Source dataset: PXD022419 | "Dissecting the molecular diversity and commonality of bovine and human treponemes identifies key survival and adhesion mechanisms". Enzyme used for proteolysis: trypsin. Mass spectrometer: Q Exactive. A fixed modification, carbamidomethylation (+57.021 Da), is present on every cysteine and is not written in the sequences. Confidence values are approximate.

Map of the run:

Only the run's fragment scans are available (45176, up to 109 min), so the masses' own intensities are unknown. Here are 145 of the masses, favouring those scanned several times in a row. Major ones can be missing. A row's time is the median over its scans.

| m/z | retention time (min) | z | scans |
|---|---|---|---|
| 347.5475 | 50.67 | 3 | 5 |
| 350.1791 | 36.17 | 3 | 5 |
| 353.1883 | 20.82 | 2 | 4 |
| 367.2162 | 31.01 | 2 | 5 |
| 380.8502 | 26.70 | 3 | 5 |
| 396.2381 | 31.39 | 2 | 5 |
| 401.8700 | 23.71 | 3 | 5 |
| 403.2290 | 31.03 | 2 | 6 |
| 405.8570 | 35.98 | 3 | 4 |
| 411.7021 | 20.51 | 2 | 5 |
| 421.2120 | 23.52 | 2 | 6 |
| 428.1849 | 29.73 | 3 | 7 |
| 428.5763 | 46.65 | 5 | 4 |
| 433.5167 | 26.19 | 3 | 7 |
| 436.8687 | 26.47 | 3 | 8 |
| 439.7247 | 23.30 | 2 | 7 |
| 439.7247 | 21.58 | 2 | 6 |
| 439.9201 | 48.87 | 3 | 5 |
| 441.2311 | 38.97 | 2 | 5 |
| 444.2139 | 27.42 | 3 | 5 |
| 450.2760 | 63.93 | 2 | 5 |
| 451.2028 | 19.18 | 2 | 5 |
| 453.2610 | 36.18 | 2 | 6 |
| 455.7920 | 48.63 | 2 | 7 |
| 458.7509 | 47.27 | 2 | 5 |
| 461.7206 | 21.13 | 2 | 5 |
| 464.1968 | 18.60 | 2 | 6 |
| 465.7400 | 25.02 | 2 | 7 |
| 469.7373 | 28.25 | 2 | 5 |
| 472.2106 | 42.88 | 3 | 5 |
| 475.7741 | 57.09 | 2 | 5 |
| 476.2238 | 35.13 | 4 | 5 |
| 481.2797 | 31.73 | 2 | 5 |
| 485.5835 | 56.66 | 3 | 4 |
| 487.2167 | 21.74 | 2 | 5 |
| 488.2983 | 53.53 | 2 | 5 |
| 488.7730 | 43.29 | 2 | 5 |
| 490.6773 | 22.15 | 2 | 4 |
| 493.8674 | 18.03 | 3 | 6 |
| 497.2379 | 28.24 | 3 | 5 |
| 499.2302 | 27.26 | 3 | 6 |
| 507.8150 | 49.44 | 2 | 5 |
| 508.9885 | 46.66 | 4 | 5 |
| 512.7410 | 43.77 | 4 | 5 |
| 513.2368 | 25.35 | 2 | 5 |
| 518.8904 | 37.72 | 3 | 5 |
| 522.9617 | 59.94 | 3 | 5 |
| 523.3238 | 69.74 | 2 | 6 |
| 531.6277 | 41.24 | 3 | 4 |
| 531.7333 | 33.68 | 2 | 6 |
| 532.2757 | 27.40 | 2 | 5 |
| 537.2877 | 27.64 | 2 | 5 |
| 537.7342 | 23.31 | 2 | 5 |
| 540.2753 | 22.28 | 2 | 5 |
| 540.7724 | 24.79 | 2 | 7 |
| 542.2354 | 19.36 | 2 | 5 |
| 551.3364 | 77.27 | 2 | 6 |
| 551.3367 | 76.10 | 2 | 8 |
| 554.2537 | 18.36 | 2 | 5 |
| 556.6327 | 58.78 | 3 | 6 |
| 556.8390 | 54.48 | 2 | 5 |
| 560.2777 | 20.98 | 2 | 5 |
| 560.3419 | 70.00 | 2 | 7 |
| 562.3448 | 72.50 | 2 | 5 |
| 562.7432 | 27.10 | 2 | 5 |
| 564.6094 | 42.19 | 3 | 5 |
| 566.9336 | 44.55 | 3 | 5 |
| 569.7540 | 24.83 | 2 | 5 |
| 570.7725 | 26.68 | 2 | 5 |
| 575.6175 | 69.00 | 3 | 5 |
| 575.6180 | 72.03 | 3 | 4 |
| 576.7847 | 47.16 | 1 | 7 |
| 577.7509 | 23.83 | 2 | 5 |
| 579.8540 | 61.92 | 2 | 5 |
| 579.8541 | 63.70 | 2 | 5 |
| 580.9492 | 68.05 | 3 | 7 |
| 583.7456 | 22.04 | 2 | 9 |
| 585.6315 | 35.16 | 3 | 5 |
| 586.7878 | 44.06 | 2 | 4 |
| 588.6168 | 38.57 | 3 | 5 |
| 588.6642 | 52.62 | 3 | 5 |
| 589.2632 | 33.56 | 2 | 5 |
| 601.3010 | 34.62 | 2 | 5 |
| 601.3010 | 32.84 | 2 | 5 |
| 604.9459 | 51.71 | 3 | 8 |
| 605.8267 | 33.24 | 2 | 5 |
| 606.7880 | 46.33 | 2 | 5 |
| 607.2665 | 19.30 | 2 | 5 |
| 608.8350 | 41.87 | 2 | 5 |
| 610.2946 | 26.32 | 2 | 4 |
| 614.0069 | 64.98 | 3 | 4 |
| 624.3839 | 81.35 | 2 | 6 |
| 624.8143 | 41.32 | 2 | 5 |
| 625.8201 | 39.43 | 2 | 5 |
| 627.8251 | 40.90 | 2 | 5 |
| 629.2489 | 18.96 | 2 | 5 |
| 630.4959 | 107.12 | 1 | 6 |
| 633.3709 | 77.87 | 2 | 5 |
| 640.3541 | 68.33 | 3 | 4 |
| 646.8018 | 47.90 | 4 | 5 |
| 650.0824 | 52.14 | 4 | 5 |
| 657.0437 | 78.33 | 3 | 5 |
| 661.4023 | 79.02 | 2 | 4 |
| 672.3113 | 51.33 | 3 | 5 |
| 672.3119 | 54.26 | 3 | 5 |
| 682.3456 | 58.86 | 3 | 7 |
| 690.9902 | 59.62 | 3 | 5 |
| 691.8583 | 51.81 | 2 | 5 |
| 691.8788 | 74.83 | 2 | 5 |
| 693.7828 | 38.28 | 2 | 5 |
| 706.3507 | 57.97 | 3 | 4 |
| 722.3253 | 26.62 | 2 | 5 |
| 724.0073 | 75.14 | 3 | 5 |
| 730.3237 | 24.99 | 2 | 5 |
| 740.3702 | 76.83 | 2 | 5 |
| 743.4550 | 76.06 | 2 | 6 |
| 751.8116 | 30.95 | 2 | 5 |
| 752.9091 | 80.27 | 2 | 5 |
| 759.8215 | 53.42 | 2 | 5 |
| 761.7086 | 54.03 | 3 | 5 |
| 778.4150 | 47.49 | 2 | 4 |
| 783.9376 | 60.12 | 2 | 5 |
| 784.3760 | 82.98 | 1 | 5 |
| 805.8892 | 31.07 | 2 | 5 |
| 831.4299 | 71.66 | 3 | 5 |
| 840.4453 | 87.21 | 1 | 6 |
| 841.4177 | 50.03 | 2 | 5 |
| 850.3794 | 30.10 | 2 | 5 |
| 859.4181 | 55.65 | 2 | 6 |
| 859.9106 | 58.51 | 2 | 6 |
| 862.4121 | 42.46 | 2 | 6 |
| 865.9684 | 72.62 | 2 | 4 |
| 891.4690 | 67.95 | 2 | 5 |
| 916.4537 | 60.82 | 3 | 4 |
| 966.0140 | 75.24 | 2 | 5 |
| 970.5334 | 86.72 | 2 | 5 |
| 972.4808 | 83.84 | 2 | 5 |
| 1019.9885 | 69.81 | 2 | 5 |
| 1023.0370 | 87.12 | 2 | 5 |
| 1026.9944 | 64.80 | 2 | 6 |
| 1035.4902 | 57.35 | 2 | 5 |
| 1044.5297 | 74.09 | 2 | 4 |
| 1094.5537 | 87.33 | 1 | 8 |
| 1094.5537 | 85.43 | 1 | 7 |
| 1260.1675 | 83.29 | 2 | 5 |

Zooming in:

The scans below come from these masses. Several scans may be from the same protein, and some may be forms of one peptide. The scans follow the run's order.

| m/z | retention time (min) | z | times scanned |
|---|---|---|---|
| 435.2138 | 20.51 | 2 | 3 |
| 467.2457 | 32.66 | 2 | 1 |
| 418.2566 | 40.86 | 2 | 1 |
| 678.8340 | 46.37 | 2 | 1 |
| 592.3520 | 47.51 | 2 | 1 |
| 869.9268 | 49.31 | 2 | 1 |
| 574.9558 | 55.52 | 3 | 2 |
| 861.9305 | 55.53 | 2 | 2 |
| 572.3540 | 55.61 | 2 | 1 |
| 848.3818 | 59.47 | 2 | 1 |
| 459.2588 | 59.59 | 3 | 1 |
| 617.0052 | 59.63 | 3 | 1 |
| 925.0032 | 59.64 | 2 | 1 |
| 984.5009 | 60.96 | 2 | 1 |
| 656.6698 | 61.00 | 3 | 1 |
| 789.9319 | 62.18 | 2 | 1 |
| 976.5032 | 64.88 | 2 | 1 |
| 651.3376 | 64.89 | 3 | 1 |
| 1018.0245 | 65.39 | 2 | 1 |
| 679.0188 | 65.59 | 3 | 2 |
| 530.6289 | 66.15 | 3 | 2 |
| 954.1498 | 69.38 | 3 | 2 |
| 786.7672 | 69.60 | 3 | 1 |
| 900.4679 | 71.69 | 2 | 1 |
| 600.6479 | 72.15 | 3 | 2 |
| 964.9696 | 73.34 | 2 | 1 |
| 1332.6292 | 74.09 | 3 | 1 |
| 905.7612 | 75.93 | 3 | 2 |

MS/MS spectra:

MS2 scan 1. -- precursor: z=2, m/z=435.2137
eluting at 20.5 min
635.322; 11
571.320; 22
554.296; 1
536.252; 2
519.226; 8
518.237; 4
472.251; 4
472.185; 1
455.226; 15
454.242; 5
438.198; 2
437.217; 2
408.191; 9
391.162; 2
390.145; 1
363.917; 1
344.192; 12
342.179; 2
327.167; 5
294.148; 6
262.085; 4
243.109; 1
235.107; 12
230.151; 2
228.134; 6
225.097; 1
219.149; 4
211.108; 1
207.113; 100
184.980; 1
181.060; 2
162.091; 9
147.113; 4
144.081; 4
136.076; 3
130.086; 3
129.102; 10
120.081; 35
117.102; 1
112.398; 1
Leading candidate: SFVQNM[Oxidation]K, 99%
Source protein: Phosphate acetyltransferase (pta, S6A3H8, Treponema pedis)
Ion assignments: immonium F = 120.08, y1-18 = 129.10, y1-17 = 130.09, y1 = 147.11, a2 = 207.11, int(VQ) = 228.13, y2-64 = 230.15, b2 = 235.11, int(QN) = 243.11, int(NM[Oxidation]) = 262.09, y2 = 294.15, int(VQN) = 342.18, y3-64 = 344.19, int(QNM[Oxidation]) = 390.15, y3-17 = 391.16, y3 = 408.19, y4-64 = 472.25, y4-18 = 518.24, y4-17 = 519.23, y4 = 536.25, y5-64 = 571.32, y5 = 635.32

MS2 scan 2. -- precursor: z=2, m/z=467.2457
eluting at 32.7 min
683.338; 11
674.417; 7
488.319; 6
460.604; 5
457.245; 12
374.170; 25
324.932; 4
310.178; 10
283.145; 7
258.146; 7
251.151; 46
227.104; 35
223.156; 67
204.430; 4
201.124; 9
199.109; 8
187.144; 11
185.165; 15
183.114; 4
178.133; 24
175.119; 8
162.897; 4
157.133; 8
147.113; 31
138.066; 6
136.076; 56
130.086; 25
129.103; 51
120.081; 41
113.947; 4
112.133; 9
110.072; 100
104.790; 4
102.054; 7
Leading candidate: HLPEFYK, 95%
Source protein: Radical SAM domain-containing protein (pcaC, S5ZVD9, Treponema pedis)
Ion assignments: immonium E = 102.05, immonium H = 110.07, immonium F = 120.08, y1-18 = 129.10, y1-17 = 130.09, immonium Y = 136.08, y1 = 147.11, int(PE-28) = 199.11, a2 = 223.16, int(PE) = 227.10, b2 = 251.15, y2 = 310.18, int(PEF) = 374.17, y3 = 457.25, y5 = 683.34

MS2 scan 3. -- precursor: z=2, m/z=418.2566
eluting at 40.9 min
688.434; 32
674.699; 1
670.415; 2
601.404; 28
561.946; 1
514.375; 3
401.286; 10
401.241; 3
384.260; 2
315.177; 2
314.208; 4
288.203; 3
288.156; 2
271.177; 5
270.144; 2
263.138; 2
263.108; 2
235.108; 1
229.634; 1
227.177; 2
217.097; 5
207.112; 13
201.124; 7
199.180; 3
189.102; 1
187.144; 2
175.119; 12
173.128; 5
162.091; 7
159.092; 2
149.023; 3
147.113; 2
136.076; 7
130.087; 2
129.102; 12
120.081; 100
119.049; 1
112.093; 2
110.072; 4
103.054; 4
Leading candidate: FSSILIR, 50%; else FSSIILR, 50%
I/L variants: identical fragment masses.
Source protein: Flavinylation-associated cytochrome domain-containing protein (HNP76_002513, A0A7W8LN43, Treponema ruminis)
Ion assignments (best match): immonium F = 120.08, int(SI-28) = 173.13, y1 = 175.12, int(IL-28) = 199.18, int(SI) = 201.12, a2 = 207.11, b2-18 = 217.10, int(IL) = 227.18, b2 = 235.11, int(SSI-18) = 270.14, y2-17 = 271.18, int(SSI) = 288.16, y2 = 288.20, int(SIL) = 314.21, y3-17 = 384.26, int(SSIL) = 401.24, y3 = 401.29, y4 = 514.38, y5 = 601.40, y6-18 = 670.42, y6 = 688.43

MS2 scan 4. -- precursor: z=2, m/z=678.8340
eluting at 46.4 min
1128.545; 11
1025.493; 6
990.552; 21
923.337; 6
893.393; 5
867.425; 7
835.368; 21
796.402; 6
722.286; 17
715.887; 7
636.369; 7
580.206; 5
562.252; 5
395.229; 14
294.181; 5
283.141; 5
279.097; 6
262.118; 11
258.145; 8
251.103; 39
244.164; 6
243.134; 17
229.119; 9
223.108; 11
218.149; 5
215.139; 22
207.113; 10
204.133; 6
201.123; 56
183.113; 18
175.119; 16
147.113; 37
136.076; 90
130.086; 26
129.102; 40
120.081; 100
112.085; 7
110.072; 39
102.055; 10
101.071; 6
Leading candidate: EVFNACLQTFK, 99%
Source protein: Radical SAM domain-containing protein (pcaC, S5ZVD9, Treponema pedis)
Ion assignments: immonium Q = 101.07, a1 = 102.06, immonium F = 120.08, y1-18 = 129.10, y1-17 = 130.09, y1 = 147.11, a2 = 201.12, b2 = 229.12, y2 = 294.18, y3 = 395.23, y5 = 636.37, y6 = 796.40, y9 = 1128.55

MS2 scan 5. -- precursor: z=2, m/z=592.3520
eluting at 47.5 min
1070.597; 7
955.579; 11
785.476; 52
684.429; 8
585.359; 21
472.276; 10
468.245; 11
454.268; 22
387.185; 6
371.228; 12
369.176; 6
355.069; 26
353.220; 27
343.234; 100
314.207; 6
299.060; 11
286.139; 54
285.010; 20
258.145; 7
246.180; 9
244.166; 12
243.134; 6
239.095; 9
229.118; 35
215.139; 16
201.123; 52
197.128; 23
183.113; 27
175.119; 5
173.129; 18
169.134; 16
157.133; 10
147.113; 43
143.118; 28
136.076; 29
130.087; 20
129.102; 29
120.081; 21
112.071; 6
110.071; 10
Leading candidate: LDGITVIEPVK, 99%
Source protein: Phosphate acetyltransferase (pta, S6A3H8, Treponema pedis)
Ion assignments: y1-18 = 129.10, y1-17 = 130.09, y1 = 147.11, int(PV-28) = 169.13, int(PV) = 197.13, a2 = 201.12, int(IT) = 215.14, b2 = 229.12, int(IE) = 243.13, y2 = 246.18, a3 = 258.15, b3 = 286.14, int(ITV) = 314.21, y3 = 343.23, int(GITV) = 371.23, int(DGIT) = 387.19, y4-18 = 454.27, y4 = 472.28, y5 = 585.36, y6 = 684.43, y7 = 785.48, y9 = 955.58

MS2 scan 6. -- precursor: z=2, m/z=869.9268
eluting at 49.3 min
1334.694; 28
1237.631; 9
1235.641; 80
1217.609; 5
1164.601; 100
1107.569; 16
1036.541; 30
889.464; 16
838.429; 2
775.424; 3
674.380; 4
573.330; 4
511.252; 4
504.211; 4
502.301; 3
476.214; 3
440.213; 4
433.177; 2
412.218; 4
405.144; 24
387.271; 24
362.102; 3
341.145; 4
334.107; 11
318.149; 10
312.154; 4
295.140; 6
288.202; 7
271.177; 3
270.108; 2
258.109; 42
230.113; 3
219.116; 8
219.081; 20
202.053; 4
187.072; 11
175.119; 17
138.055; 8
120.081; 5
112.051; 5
Leading candidate: ADAM[Oxidation]VAGAFNTTADVLR, 99%
Source protein: Phosphate acetyltransferase (pta, S6A3H8, Treponema pedis)
Ion assignments: immonium F = 120.08, y1 = 175.12, b2 = 187.07, int(AM[Oxidation]) = 219.08, a3 = 230.11, b3 = 258.11, y2-17 = 271.18, y2 = 288.20, int(AM[Oxidation]V) = 318.15, int(DAM[Oxidation]) = 334.11, b4-64 = 341.15, y3 = 387.27, b4 = 405.14, int(DAM[Oxidation]V) = 433.18, b5-64 = 440.21, a5 = 476.21, y4 = 502.30, b5 = 504.21, b6-64 = 511.25, y5 = 573.33, y6 = 674.38, y7 = 775.42, y8 = 889.46, y9 = 1036.54, y10 = 1107.57, y11 = 1164.60, y12-18 = 1217.61, y12 = 1235.64, y13 = 1334.69

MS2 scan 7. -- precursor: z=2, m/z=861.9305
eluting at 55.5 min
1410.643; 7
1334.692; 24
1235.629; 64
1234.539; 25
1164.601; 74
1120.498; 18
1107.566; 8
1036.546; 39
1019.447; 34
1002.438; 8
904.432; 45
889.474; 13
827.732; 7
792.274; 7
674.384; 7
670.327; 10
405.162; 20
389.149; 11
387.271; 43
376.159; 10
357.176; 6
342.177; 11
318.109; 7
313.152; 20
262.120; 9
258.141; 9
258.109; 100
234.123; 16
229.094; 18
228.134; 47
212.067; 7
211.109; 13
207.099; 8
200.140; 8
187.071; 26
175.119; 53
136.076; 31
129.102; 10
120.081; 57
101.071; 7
Against scan 6, the neutral mass is about 15.99 Da lighter. Recurring here: scan 6's y3, y6, y8, y9, y10, y11, y12 and y13. Moved by the same mass: scan 6's b4 to 389.15.
Leading candidate: ADAMVAGAFNTTADVLR, 99%
Source protein: Phosphate acetyltransferase (pta, S6A3H8, Treponema pedis)
Ion assignments: immonium F = 120.08, y1 = 175.12, b2 = 187.07, int(VAG) = 228.13, int(FN-28) = 234.12, b3 = 258.11, int(FN) = 262.12, int(DAM) = 318.11, y3 = 387.27, b4 = 389.15, y6 = 674.38, y8 = 889.47, y9 = 1036.55, y10 = 1107.57, y11 = 1164.60, y12 = 1235.63, y13 = 1334.69

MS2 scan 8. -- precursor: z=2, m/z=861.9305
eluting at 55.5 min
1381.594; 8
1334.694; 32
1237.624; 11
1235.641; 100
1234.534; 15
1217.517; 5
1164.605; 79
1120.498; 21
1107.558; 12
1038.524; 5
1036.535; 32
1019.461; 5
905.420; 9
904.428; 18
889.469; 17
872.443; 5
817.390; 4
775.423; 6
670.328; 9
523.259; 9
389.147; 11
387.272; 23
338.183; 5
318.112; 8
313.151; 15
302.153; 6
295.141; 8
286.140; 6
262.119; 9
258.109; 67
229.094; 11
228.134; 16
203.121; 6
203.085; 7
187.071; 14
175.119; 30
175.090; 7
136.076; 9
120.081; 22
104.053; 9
Same precursor as scan 7 and at about the same time. Recurring here: that scan's y1, y3, y8, y9, y10, y11, y12 and y13.
Leading candidate: ADAMVAGAFNTTADVLR, 99%
Source protein: Phosphate acetyltransferase (pta, S6A3H8, Treponema pedis)
Ion assignments: immonium M = 104.05, immonium F = 120.08, int(AM-28) = 175.09, y1 = 175.12, b2 = 187.07, int(AM) = 203.09, int(VAG) = 228.13, b3 = 258.11, int(FN) = 262.12, int(ADV) = 286.14, int(AMV) = 302.15, int(DAM) = 318.11, y3 = 387.27, b4 = 389.15, y7 = 775.42, y16-18^2 = 817.39, y8-17 = 872.44, y8 = 889.47, y9 = 1036.54, y10 = 1107.56, y11 = 1164.61, y12 = 1235.64, y13 = 1334.69

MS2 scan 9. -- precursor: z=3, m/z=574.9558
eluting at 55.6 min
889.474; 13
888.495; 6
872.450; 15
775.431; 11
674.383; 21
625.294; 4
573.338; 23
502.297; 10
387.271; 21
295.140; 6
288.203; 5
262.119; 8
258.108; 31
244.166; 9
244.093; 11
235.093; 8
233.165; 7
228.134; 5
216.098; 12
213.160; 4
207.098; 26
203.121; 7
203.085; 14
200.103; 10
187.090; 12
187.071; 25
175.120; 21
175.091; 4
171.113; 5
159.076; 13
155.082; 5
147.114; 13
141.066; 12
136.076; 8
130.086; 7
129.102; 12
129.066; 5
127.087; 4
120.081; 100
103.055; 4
The same neutral mass as scan 7, at another charge and at about the same time. Shared peaks include scan 7's b2, b3, y1, y3, y6 and y8.
Leading candidate: ADAMVAGAFNTTADVLR, 99%
Source protein: Phosphate acetyltransferase (pta, S6A3H8, Treponema pedis)
Ion assignments: immonium F = 120.08, int(AG) = 129.07, a2 = 159.08, int(VA) = 171.11, int(AM-28) = 175.09, y1 = 175.12, b2 = 187.07, int(AGA) = 200.10, int(AM) = 203.09, int(VL) = 213.16, int(NT) = 216.10, int(VAG) = 228.13, b3 = 258.11, int(FN) = 262.12, y2 = 288.20, y3 = 387.27, y4 = 502.30, y5 = 573.34, y6 = 674.38, y7 = 775.43, y8-17 = 872.45, y8 = 889.47

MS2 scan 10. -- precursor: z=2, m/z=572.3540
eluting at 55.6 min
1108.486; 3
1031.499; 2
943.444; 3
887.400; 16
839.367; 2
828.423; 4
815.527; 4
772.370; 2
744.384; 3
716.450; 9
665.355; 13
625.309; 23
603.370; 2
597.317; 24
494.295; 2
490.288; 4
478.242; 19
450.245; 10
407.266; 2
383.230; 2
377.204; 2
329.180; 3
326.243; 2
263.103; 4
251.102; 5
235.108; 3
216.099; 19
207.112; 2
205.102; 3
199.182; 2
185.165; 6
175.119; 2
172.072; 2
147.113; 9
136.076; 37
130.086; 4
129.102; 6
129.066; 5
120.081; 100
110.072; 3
Leading candidate: TNLVILLTEK, 99%
Source protein: Radical SAM domain-containing protein (pcaC, S5ZVD9, Treponema pedis)
Ion assignments: y1-18 = 129.10, y1-17 = 130.09, y1 = 147.11, b2 = 216.10, b3 = 329.18, y3 = 377.20, y4 = 490.29, y5 = 603.37, y6 = 716.45, y7 = 815.53
Likely also present: RGTYFFDYGNSFLK (3+), giving y3 = 407.27, b4 = 478.24, y4 = 494.30, b5 = 625.31, y7 = 828.42, b7 = 887.40

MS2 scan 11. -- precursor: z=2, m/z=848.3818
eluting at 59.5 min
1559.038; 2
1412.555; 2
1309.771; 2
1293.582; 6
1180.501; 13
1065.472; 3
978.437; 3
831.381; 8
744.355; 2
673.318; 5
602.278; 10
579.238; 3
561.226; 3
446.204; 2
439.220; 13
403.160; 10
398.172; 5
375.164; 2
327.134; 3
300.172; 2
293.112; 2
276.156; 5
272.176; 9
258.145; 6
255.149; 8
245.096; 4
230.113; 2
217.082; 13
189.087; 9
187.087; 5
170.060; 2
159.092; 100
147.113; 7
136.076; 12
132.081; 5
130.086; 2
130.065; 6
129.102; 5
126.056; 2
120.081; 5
Leading candidate: SEWIDSFSAAYYEK, 99%
Source protein: Phosphate acetyltransferase (pta, S6A3H8, Treponema pedis)
Ion assignments: immonium F = 120.08, y1-18 = 129.10, y1-17 = 130.09, immonium Y = 136.08, y1 = 147.11, immonium W = 159.09, a2 = 189.09, b2 = 217.08, int(SAA) = 230.11, y2-18 = 258.15, int(WI-28) = 272.18, y2 = 276.16, int(YE) = 293.11, int(WI) = 300.17, int(YY) = 327.13, a3 = 375.16, int(AYY) = 398.17, b3 = 403.16, y3 = 439.22, y4 = 602.28, y5 = 673.32, y6 = 744.36, y7 = 831.38, y9 = 1065.47, y10 = 1180.50, y11 = 1293.58

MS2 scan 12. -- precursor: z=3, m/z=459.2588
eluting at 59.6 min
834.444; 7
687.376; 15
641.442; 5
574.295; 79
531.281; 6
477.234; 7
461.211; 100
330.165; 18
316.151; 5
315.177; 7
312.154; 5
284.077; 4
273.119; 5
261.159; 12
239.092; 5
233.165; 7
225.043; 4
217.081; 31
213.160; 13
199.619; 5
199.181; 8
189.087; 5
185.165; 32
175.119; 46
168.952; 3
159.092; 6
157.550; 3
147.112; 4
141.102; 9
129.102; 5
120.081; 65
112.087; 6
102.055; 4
Leading candidate: LVSELFLIGNDR, 99%
Source protein: Phosphate acetyltransferase (pta, S6A3H8, Treponema pedis)
Ion assignments: immonium E = 102.06, immonium R-17 = 112.09, immonium F = 120.08, y1 = 175.12, a2 = 185.17, int(SE-28) = 189.09, b2 = 213.16, int(SE) = 217.08, int(LF-28) = 233.17, int(LF) = 261.16, y2-17 = 273.12, int(SEL-18) = 312.15, int(VSE) = 316.15, int(SEL) = 330.17, y4 = 461.21, int(SELF) = 477.23, y5 = 574.30, y6 = 687.38, y7 = 834.44

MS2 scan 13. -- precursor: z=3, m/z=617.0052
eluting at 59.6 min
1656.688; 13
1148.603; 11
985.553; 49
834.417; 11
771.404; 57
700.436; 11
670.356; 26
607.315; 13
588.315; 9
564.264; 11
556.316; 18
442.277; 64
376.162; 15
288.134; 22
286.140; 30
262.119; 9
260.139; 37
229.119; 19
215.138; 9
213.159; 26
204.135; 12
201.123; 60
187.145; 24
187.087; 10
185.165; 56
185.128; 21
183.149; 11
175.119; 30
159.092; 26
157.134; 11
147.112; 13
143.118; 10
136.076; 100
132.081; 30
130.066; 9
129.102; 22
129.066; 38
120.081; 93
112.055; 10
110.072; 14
Leading candidate: IVFNNLYTITNNPIGR, 99%
Source protein: Radical SAM domain-containing protein (pcaC, S5ZVD9, Treponema pedis)
Ion assignments: immonium F = 120.08, immonium Y = 136.08, y1 = 175.12, a2 = 185.17, int(TI-28) = 187.15, b2 = 213.16, int(TI) = 215.14, int(FN) = 262.12, int(FNN) = 376.16, y4 = 442.28, y5 = 556.32, b5 = 588.32, y6 = 670.36, y7 = 771.40, y9 = 985.55, y10 = 1148.60

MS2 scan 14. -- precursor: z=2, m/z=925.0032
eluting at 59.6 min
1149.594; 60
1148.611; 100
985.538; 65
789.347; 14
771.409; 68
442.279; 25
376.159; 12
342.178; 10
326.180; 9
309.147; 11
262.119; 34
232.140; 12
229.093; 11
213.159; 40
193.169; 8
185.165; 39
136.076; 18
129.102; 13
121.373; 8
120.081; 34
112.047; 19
Same neutral mass as scan 13, in a different charge state and at about the same time. The peaks in common include scan 13's b2, y4, y7, y9 and y10.
Leading candidate: IVFNNLYTITNNPIGR, 90%
Source protein: Radical SAM domain-containing protein (pcaC, S5ZVD9, Treponema pedis)
Ion assignments: immonium F = 120.08, immonium Y = 136.08, a2 = 185.17, b2 = 213.16, int(NN) = 229.09, y2 = 232.14, int(FN) = 262.12, int(NNL) = 342.18, int(FNN) = 376.16, y4 = 442.28, y7 = 771.41, y9 = 985.54, y10 = 1148.61

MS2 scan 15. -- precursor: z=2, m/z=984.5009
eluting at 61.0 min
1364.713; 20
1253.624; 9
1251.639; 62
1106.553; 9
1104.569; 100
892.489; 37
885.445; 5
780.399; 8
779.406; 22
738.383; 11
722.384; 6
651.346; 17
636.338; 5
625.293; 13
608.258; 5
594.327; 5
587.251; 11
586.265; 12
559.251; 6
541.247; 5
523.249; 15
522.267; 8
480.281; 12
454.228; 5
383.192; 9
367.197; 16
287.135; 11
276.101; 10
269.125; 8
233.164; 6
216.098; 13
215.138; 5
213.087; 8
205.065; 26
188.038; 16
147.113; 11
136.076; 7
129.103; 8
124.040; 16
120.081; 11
Leading candidate: GM[Oxidation]ANTLIFPDLGAGNIGYK, 99%
Source protein: Phosphate acetyltransferase (pta, S6A3H8, Treponema pedis)
Ion assignments: immonium F = 120.08, y1-18 = 129.10, immonium Y = 136.08, y1 = 147.11, b2 = 205.07, int(PD) = 213.09, int(TL) = 215.14, int(NT) = 216.10, int(ANT-18) = 269.13, b3 = 276.10, int(ANT) = 287.14, y3 = 367.20, int(PDLG) = 383.19, int(PDLGA) = 454.23, y4 = 480.28, b6-18 = 586.27, b6-17 = 587.25, y5 = 594.33, y6 = 651.35, y7 = 722.38, y8 = 779.41, y9 = 892.49, y11 = 1104.57, y12 = 1251.64, y13 = 1364.71

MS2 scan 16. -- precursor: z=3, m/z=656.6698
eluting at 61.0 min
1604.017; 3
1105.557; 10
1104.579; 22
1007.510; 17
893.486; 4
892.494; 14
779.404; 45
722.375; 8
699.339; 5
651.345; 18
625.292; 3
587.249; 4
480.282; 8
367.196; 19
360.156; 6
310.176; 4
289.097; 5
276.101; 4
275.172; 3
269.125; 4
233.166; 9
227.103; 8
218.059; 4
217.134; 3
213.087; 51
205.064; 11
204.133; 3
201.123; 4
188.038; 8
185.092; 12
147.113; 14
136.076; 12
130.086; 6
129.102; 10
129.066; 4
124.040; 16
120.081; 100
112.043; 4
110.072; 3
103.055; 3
Same neutral mass as scan 15, at another charge and at about the same time. Recurring here: that scan's y1, y3, y4, y6, y7, y8, y9 and y11.
Leading candidate: GM[Oxidation]ANTLIFPDLGAGNIGYK, 99%
Source protein: Phosphate acetyltransferase (pta, S6A3H8, Treponema pedis)
Ion assignments: immonium F = 120.08, int(GA) = 129.07, y1-18 = 129.10, y1-17 = 130.09, immonium Y = 136.08, y1 = 147.11, int(PD-28) = 185.09, b2 = 205.06, int(PD) = 213.09, b3 = 276.10, y2 = 310.18, int(FPD) = 360.16, y3 = 367.20, y4 = 480.28, b6-17 = 587.25, y6 = 651.35, y7 = 722.38, y8 = 779.40, y9 = 892.49, y10 = 1007.51, y11 = 1104.58

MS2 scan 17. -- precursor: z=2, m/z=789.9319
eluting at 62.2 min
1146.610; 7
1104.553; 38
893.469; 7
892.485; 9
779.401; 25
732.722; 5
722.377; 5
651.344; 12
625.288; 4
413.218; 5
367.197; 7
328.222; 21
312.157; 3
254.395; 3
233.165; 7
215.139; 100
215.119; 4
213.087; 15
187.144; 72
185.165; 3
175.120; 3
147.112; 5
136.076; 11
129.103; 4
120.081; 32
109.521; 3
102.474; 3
Relative to scan 15, the neutral mass is about 389.14 Da lighter. The peaks in common include scan 15's y1, y3, y6, y7, y8, y9 and y11.
Leading candidate: TLIFPDLGAGNIGYK, 99%
Source protein: Phosphate acetyltransferase (pta, S6A3H8, Treponema pedis)
Ion assignments: immonium F = 120.08, y1-18 = 129.10, immonium Y = 136.08, y1 = 147.11, a2 = 187.14, int(PD) = 213.09, b2 = 215.14, b3 = 328.22, y3 = 367.20, y6 = 651.34, y7 = 722.38, y8 = 779.40, y9 = 892.49, y11 = 1104.55

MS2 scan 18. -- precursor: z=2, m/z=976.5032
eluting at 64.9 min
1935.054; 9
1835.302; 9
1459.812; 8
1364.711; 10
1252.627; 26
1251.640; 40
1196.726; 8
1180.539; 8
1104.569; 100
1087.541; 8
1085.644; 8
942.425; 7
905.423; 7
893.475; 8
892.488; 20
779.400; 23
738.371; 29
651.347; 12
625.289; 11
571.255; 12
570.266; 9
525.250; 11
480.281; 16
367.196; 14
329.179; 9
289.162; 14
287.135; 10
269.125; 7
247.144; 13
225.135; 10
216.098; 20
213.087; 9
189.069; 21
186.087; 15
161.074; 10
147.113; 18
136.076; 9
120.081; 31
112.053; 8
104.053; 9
Compared with scan 15, this peptide measures about 16.00 Da lighter. Shared peaks include that scan's y3, y4, y6, y8, y9, y11, y12 and y13. Moved by the same mass: scan 15's b2 to 189.07.
Leading candidate: GMANTLIFPDLGAGNIGYK, 99%
Source protein: Phosphate acetyltransferase (pta, S6A3H8, Treponema pedis)
Ion assignments: immonium M = 104.05, immonium F = 120.08, immonium Y = 136.08, y1 = 147.11, a2 = 161.07, int(AN) = 186.09, b2 = 189.07, int(PD) = 213.09, int(NT) = 216.10, int(ANT-18) = 269.13, int(ANT) = 287.14, int(NTL) = 329.18, y3 = 367.20, y4 = 480.28, b6-18 = 570.27, b6-17 = 571.26, y6 = 651.35, y8 = 779.40, y9 = 892.49, y11-17 = 1087.54, y11 = 1104.57, y12 = 1251.64, y13 = 1364.71, y14-18 = 1459.81

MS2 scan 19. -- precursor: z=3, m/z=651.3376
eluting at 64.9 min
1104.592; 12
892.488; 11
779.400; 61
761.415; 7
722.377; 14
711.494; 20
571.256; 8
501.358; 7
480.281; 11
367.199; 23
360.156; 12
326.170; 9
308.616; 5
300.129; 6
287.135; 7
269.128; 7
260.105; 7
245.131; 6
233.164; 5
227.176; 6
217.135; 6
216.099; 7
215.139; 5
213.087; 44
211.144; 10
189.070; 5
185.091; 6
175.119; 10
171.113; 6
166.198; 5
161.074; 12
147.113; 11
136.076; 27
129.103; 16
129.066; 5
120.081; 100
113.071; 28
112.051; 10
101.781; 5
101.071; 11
The same neutral mass as scan 18, in a different charge state and at about the same time. Recurring here: scan 18's b2, y1, y3, y4, y8 and y9.
Leading candidate: GMANTLIFPDLGAGNIGYK, 99%
Source protein: Phosphate acetyltransferase (pta, S6A3H8, Treponema pedis)
Ion assignments: int(GA-28) = 101.07, immonium F = 120.08, int(GA) = 129.07, y1-18 = 129.10, immonium Y = 136.08, y1 = 147.11, a2 = 161.07, int(LG) = 171.11, int(PD-28) = 185.09, b2 = 189.07, int(PD) = 213.09, int(TL) = 215.14, int(NT) = 216.10, int(FP-28) = 217.14, int(LI) = 227.18, int(FP) = 245.13, b3 = 260.11, int(ANT) = 287.14, int(GAGN) = 300.13, y6^2 = 326.17, int(FPD) = 360.16, y3 = 367.20, y4 = 480.28, b6-17 = 571.26, y7 = 722.38, y8 = 779.40, y9 = 892.49

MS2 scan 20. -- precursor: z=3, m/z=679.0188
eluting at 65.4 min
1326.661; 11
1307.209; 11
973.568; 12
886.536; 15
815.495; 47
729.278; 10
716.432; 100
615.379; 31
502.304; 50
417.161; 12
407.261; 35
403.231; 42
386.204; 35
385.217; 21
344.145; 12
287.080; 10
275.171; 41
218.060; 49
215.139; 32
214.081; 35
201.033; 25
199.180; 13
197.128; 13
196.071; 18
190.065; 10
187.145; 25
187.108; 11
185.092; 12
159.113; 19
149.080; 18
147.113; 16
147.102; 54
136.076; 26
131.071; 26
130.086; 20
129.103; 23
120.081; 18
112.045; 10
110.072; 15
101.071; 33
Leading candidate: GCSVDDIITTSAVTLVQAGK, 99%
Source protein: Phosphate acetyltransferase (pta, S6A3H8, Treponema pedis)
Ion assignments: immonium Q = 101.07, y1-18 = 129.10, y1-17 = 130.09, y1 = 147.11, y2-17 = 187.11, int(IT-28) = 187.15, a2 = 190.07, int(IT-18) = 197.13, int(IT) = 215.14, b2 = 218.06, y3 = 275.17, b3-18 = 287.08, int(DDI) = 344.15, y4-18 = 385.22, y4-17 = 386.20, y4 = 403.23, int(SVDD) = 417.16, y5 = 502.30, y6 = 615.38, y7 = 716.43, b7-18 = 729.28, y8 = 815.50, y9 = 886.54, y10 = 973.57

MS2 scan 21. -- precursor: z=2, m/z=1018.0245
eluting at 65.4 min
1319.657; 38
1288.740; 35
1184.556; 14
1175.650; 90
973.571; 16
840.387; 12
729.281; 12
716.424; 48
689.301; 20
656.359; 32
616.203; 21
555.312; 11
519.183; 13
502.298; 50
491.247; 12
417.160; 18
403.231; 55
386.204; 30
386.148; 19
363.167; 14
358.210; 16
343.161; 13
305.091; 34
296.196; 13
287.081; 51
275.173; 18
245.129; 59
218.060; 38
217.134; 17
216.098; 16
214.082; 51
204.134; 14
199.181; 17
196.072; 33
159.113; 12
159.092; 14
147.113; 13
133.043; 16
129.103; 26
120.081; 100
The same neutral mass as scan 20, at another charge and at about the same time. The peaks in common include that scan's b2, y1, y3, y4, y5, y7 and y10.
Leading candidate: GCSVDDIITTSAVTLVQAGK, 99%
Source protein: Phosphate acetyltransferase (pta, S6A3H8, Treponema pedis)
Ion assignments: y1-18 = 129.10, immonium C(cam) = 133.04, y1 = 147.11, y2 = 204.13, b2 = 218.06, y3 = 275.17, b3-18 = 287.08, b3 = 305.09, b4-18 = 386.15, y4-17 = 386.20, y4 = 403.23, int(SVDD) = 417.16, y5 = 502.30, b5 = 519.18, b6-18 = 616.20, y7 = 716.42, b7-18 = 729.28, y10 = 973.57, y12 = 1175.65, y13 = 1288.74

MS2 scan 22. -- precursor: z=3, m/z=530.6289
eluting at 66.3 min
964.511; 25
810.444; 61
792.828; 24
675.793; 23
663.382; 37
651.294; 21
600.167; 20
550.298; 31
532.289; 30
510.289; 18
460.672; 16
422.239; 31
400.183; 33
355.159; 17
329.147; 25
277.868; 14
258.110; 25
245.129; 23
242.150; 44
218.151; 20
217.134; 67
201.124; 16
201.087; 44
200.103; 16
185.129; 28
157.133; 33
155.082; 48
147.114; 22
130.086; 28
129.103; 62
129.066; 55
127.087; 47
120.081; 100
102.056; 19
Leading candidate: IAGAEALGPFLQGFAK, 99%
Source protein: Phosphate acetyltransferase (pta, S6A3H8, Treponema pedis)
Ion assignments: immonium E = 102.06, immonium F = 120.08, int(GP-28) = 127.09, int(AG) = 129.07, y1-18 = 129.10, y1-17 = 130.09, y1 = 147.11, int(GP) = 155.08, a2 = 157.13, b2 = 185.13, int(AGA) = 200.10, int(AE) = 201.09, y2-17 = 201.12, int(PF-28) = 217.13, y2 = 218.15, b3 = 242.15, int(PF) = 245.13, int(GAE) = 258.11, int(AGAE) = 329.15, y4 = 422.24, y5 = 550.30, y6 = 663.38, y7 = 810.44

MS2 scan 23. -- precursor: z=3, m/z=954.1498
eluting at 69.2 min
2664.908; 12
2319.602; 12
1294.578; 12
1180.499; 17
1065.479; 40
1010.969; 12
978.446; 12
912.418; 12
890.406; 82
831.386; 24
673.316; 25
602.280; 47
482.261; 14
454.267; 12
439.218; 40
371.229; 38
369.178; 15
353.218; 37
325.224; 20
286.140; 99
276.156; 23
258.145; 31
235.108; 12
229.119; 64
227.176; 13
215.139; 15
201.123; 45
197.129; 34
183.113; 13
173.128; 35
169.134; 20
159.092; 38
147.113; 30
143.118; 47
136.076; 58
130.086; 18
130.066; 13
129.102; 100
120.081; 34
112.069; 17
Against scan 11, the neutral mass is about 1164.68 Da heavier. Shared peaks include scan 11's y1, y2, y3, y4, y5, y7, y9 and y10.
Leading candidate: LDGITVIEPVKSEWIDSFSAAYYEK, 99%
Source protein: Phosphate acetyltransferase (pta, S6A3H8, Treponema pedis)
Ion assignments: immonium F = 120.08, y1-18 = 129.10, y2-17^2 = 130.07, y1-17 = 130.09, immonium Y = 136.08, y1 = 147.11, immonium W = 159.09, int(PV-28) = 169.13, int(PV) = 197.13, a2 = 201.12, int(IT) = 215.14, b2 = 229.12, int(SF) = 235.11, a3 = 258.15, y2 = 276.16, b3 = 286.14, int(PVK) = 325.22, int(GITV) = 371.23, y3 = 439.22, int(EPVK) = 454.27, b5-18 = 482.26, y4 = 602.28, y5 = 673.32, y7 = 831.39, y15^2 = 912.42, y8 = 978.45, y9 = 1065.48, y10 = 1180.50

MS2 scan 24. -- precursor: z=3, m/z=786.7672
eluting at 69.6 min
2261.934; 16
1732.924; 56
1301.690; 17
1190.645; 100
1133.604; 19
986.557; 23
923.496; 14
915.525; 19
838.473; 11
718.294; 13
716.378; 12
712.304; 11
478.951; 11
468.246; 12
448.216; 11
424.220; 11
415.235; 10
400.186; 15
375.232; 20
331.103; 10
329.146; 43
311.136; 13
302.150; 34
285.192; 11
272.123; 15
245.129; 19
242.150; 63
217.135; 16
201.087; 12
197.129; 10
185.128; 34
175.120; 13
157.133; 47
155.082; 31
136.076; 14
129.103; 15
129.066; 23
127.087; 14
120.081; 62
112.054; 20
Against scan 22, the neutral mass is about 768.41 Da heavier. Recurring here: that scan's b2 and b3. Shifted by that mass: scan 22's y1 to 915.53 (y8 here), y2 to 986.56 (y9 here), y4 to 1190.65 (y11 here).
Leading candidate: IAGAEALGPFLQGFAKPISDLSR, 90%
Source protein: Phosphate acetyltransferase (pta, S6A3H8, Treponema pedis)
Ion assignments: immonium F = 120.08, int(GP-28) = 127.09, int(AG) = 129.07, int(GP) = 155.08, a2 = 157.13, y1 = 175.12, b2 = 185.13, int(AE) = 201.09, b3 = 242.15, y2-17 = 245.13, int(AEA) = 272.12, int(GPF) = 302.15, int(AGAE) = 329.15, y3 = 375.23, int(LGPF) = 415.24, b5-18 = 424.22, y15^2 = 838.47, y8 = 915.53, y9 = 986.56, y11 = 1190.65, y12-17 = 1301.69, y16 = 1732.92

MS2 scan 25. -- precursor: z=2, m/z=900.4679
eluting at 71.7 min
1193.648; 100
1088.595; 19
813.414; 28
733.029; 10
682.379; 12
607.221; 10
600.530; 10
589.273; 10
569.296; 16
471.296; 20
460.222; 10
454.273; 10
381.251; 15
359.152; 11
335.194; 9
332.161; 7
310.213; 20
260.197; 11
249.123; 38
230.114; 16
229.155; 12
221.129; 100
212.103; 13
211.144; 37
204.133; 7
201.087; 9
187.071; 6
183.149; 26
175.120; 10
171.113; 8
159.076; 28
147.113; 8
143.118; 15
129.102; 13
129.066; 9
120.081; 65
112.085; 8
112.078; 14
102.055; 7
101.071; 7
Leading candidate: TFTGAEPIVAMLSFSTK, 90%
Source protein: Phosphate acetyltransferase (pta, S6A3H8, Treponema pedis)
Ion assignments: int(GA-28) = 101.07, immonium E = 102.06, immonium F = 120.08, int(GA) = 129.07, y1-18 = 129.10, int(VA-28) = 143.12, y1 = 147.11, int(TG) = 159.08, int(VA) = 171.11, int(PI-28) = 183.15, int(AE) = 201.09, int(PI) = 211.14, int(TGA-18) = 212.10, a2 = 221.13, int(TGA) = 230.11, b2 = 249.12, int(PIV) = 310.21, b3-18 = 332.16, y3 = 335.19, int(PIVA) = 381.25, b5-18 = 460.22, y5 = 569.30, b6-18 = 589.27, y6 = 682.38, y7 = 813.41, y11 = 1193.65

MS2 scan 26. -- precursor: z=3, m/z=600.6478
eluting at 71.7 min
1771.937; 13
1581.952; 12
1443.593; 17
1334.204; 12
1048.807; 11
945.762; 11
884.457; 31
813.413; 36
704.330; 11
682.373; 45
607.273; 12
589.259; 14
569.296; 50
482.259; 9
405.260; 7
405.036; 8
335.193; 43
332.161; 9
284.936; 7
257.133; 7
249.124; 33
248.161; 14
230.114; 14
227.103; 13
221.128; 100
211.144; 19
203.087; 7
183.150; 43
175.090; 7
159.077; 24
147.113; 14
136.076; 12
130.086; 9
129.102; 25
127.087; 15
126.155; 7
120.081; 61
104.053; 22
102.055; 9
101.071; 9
The same neutral mass as scan 25, in a different charge state and at about the same time. The peaks in common include that scan's b2, y1, y3, y5, y6 and y7.
Leading candidate: TFTGAEPIVAMLSFSTK, 99%
Source protein: Phosphate acetyltransferase (pta, S6A3H8, Treponema pedis)
Ion assignments: immonium E = 102.06, immonium M = 104.05, immonium F = 120.08, y1-18 = 129.10, y1-17 = 130.09, y1 = 147.11, int(TG) = 159.08, int(AM-28) = 175.09, int(PI-28) = 183.15, int(AM) = 203.09, int(PI) = 211.14, a2 = 221.13, int(EP) = 227.10, int(TGA) = 230.11, y2 = 248.16, b2 = 249.12, b3-18 = 332.16, y3 = 335.19, y4 = 482.26, y5 = 569.30, b6-18 = 589.26, b6 = 607.27, y6 = 682.37, b7 = 704.33, y7 = 813.41, y8 = 884.46

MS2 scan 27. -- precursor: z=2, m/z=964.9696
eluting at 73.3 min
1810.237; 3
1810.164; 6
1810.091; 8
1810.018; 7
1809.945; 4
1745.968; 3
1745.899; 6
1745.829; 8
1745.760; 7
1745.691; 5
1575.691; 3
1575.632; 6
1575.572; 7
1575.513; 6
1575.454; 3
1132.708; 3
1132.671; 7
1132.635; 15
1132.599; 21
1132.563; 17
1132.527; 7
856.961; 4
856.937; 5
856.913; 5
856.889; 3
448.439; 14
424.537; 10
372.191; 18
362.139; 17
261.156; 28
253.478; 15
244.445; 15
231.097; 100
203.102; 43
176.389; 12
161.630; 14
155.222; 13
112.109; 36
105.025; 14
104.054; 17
Leading candidate: no peptide assigned

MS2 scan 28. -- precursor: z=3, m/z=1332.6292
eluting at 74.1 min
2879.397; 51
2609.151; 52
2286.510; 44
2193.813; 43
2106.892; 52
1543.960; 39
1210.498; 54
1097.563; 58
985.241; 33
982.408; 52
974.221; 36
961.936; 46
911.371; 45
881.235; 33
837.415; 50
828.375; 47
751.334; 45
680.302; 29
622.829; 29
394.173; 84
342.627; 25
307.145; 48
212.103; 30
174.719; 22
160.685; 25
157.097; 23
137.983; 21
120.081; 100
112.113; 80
Leading candidate: NPNLGANGVFIFSDCAVIPSPSSEQLADIACSAAQSCK, 90%
Source protein: Phosphate acetyltransferase (pta, S6A3H8, Treponema pedis)
Ion assignments: immonium F = 120.08, int(GV) = 157.10, b2 = 212.10, y2 = 307.15, y3 = 394.17, y7 = 751.33, b9 = 837.42, y8 = 911.37, y18^2 = 961.94, y9 = 982.41, b11 = 1097.56, y11 = 1210.50

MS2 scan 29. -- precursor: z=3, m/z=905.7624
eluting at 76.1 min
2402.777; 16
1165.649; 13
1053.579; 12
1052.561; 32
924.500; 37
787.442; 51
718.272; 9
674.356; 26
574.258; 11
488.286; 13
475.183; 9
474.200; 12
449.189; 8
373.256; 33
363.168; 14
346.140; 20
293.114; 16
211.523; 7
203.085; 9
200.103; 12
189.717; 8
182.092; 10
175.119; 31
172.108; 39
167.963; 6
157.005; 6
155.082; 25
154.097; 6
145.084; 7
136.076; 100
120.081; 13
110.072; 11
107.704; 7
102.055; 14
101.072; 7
Leading candidate: unknown
A peptide near this m/z would explain some peaks: QAYEVM[Oxidation]MSSFETEIQHLWDVVR (3+), giving y1 = 175.12, b2 = 200.10, b3 = 363.17, y3 = 373.26, y4 = 488.29, y6 = 787.44, y7 = 924.50, y8 = 1052.56, y9 = 1165.65

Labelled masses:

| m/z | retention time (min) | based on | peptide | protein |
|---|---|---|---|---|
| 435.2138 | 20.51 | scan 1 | SFVQNM[Oxidation]K | pta |
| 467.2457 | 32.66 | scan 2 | HLPEFYK | pcaC |
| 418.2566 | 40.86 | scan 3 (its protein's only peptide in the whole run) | FSSILIR (I or L uncertain) | Flavinylation-associated cytochrome domain-containing protein (A0A7W8LN43) (rests on one peptide) |
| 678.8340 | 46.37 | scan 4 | EVFNACLQTFK | pcaC |
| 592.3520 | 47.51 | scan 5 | LDGITVIEPVK | pta |
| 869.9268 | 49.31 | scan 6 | ADAM[Oxidation]VAGAFNTTADVLR | pta |
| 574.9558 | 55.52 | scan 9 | ADAMVAGAFNTTADVLR | pta |
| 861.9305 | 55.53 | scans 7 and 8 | ADAMVAGAFNTTADVLR | pta |
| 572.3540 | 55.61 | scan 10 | TNLVILLTEK | pcaC |
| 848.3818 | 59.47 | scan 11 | SEWIDSFSAAYYEK | pta |
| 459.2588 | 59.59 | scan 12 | LVSELFLIGNDR | pta |
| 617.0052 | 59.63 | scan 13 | IVFNNLYTITNNPIGR | pcaC |
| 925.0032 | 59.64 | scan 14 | IVFNNLYTITNNPIGR | pcaC |
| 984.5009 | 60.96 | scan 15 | GM[Oxidation]ANTLIFPDLGAGNIGYK | pta |
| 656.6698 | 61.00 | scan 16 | GM[Oxidation]ANTLIFPDLGAGNIGYK | pta |
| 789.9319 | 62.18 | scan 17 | TLIFPDLGAGNIGYK | pta |
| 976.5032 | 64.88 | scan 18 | GMANTLIFPDLGAGNIGYK | pta |
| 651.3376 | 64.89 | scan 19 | GMANTLIFPDLGAGNIGYK | pta |
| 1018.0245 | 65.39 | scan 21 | GCSVDDIITTSAVTLVQAGK | pta |
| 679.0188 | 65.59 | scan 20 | GCSVDDIITTSAVTLVQAGK | pta |
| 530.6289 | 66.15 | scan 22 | IAGAEALGPFLQGFAK | pta |
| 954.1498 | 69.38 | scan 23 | LDGITVIEPVKSEWIDSFSAAYYEK | pta |
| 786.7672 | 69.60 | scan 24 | IAGAEALGPFLQGFAKPISDLSR | pta |
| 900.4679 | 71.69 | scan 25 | TFTGAEPIVAMLSFSTK | pta |
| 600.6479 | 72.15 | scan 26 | TFTGAEPIVAMLSFSTK | pta |
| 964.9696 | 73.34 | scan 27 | unknown | - |
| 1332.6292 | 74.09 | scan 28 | NPNLGANGVFIFSDCAVIPSPSSEQLADIACSAAQSCK | pta |
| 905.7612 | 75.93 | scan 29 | unknown | - |

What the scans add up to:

- Scans 1, 5, 6, 7, 8, 9, 11, 12, 15, 16, 17, 18, 19, 20, 21, 22, 23, 24, 25, 26 and 28: 13 peptides of Phosphate acetyltransferase (pta, S6A3H8, Treponema pedis). These scans cover residues 2-8, 40-51, 64-88, 119-135, 160-214, 269-287 and 292-334 of its 335 residues.
- Scans 2, 4, 10, 13 and 14: 4 peptides of Radical SAM domain-containing protein (pcaC, S5ZVD9, Treponema pedis). These scans cover residues 68-78, 116-125, 128-134 and 216-231 of its 329 residues.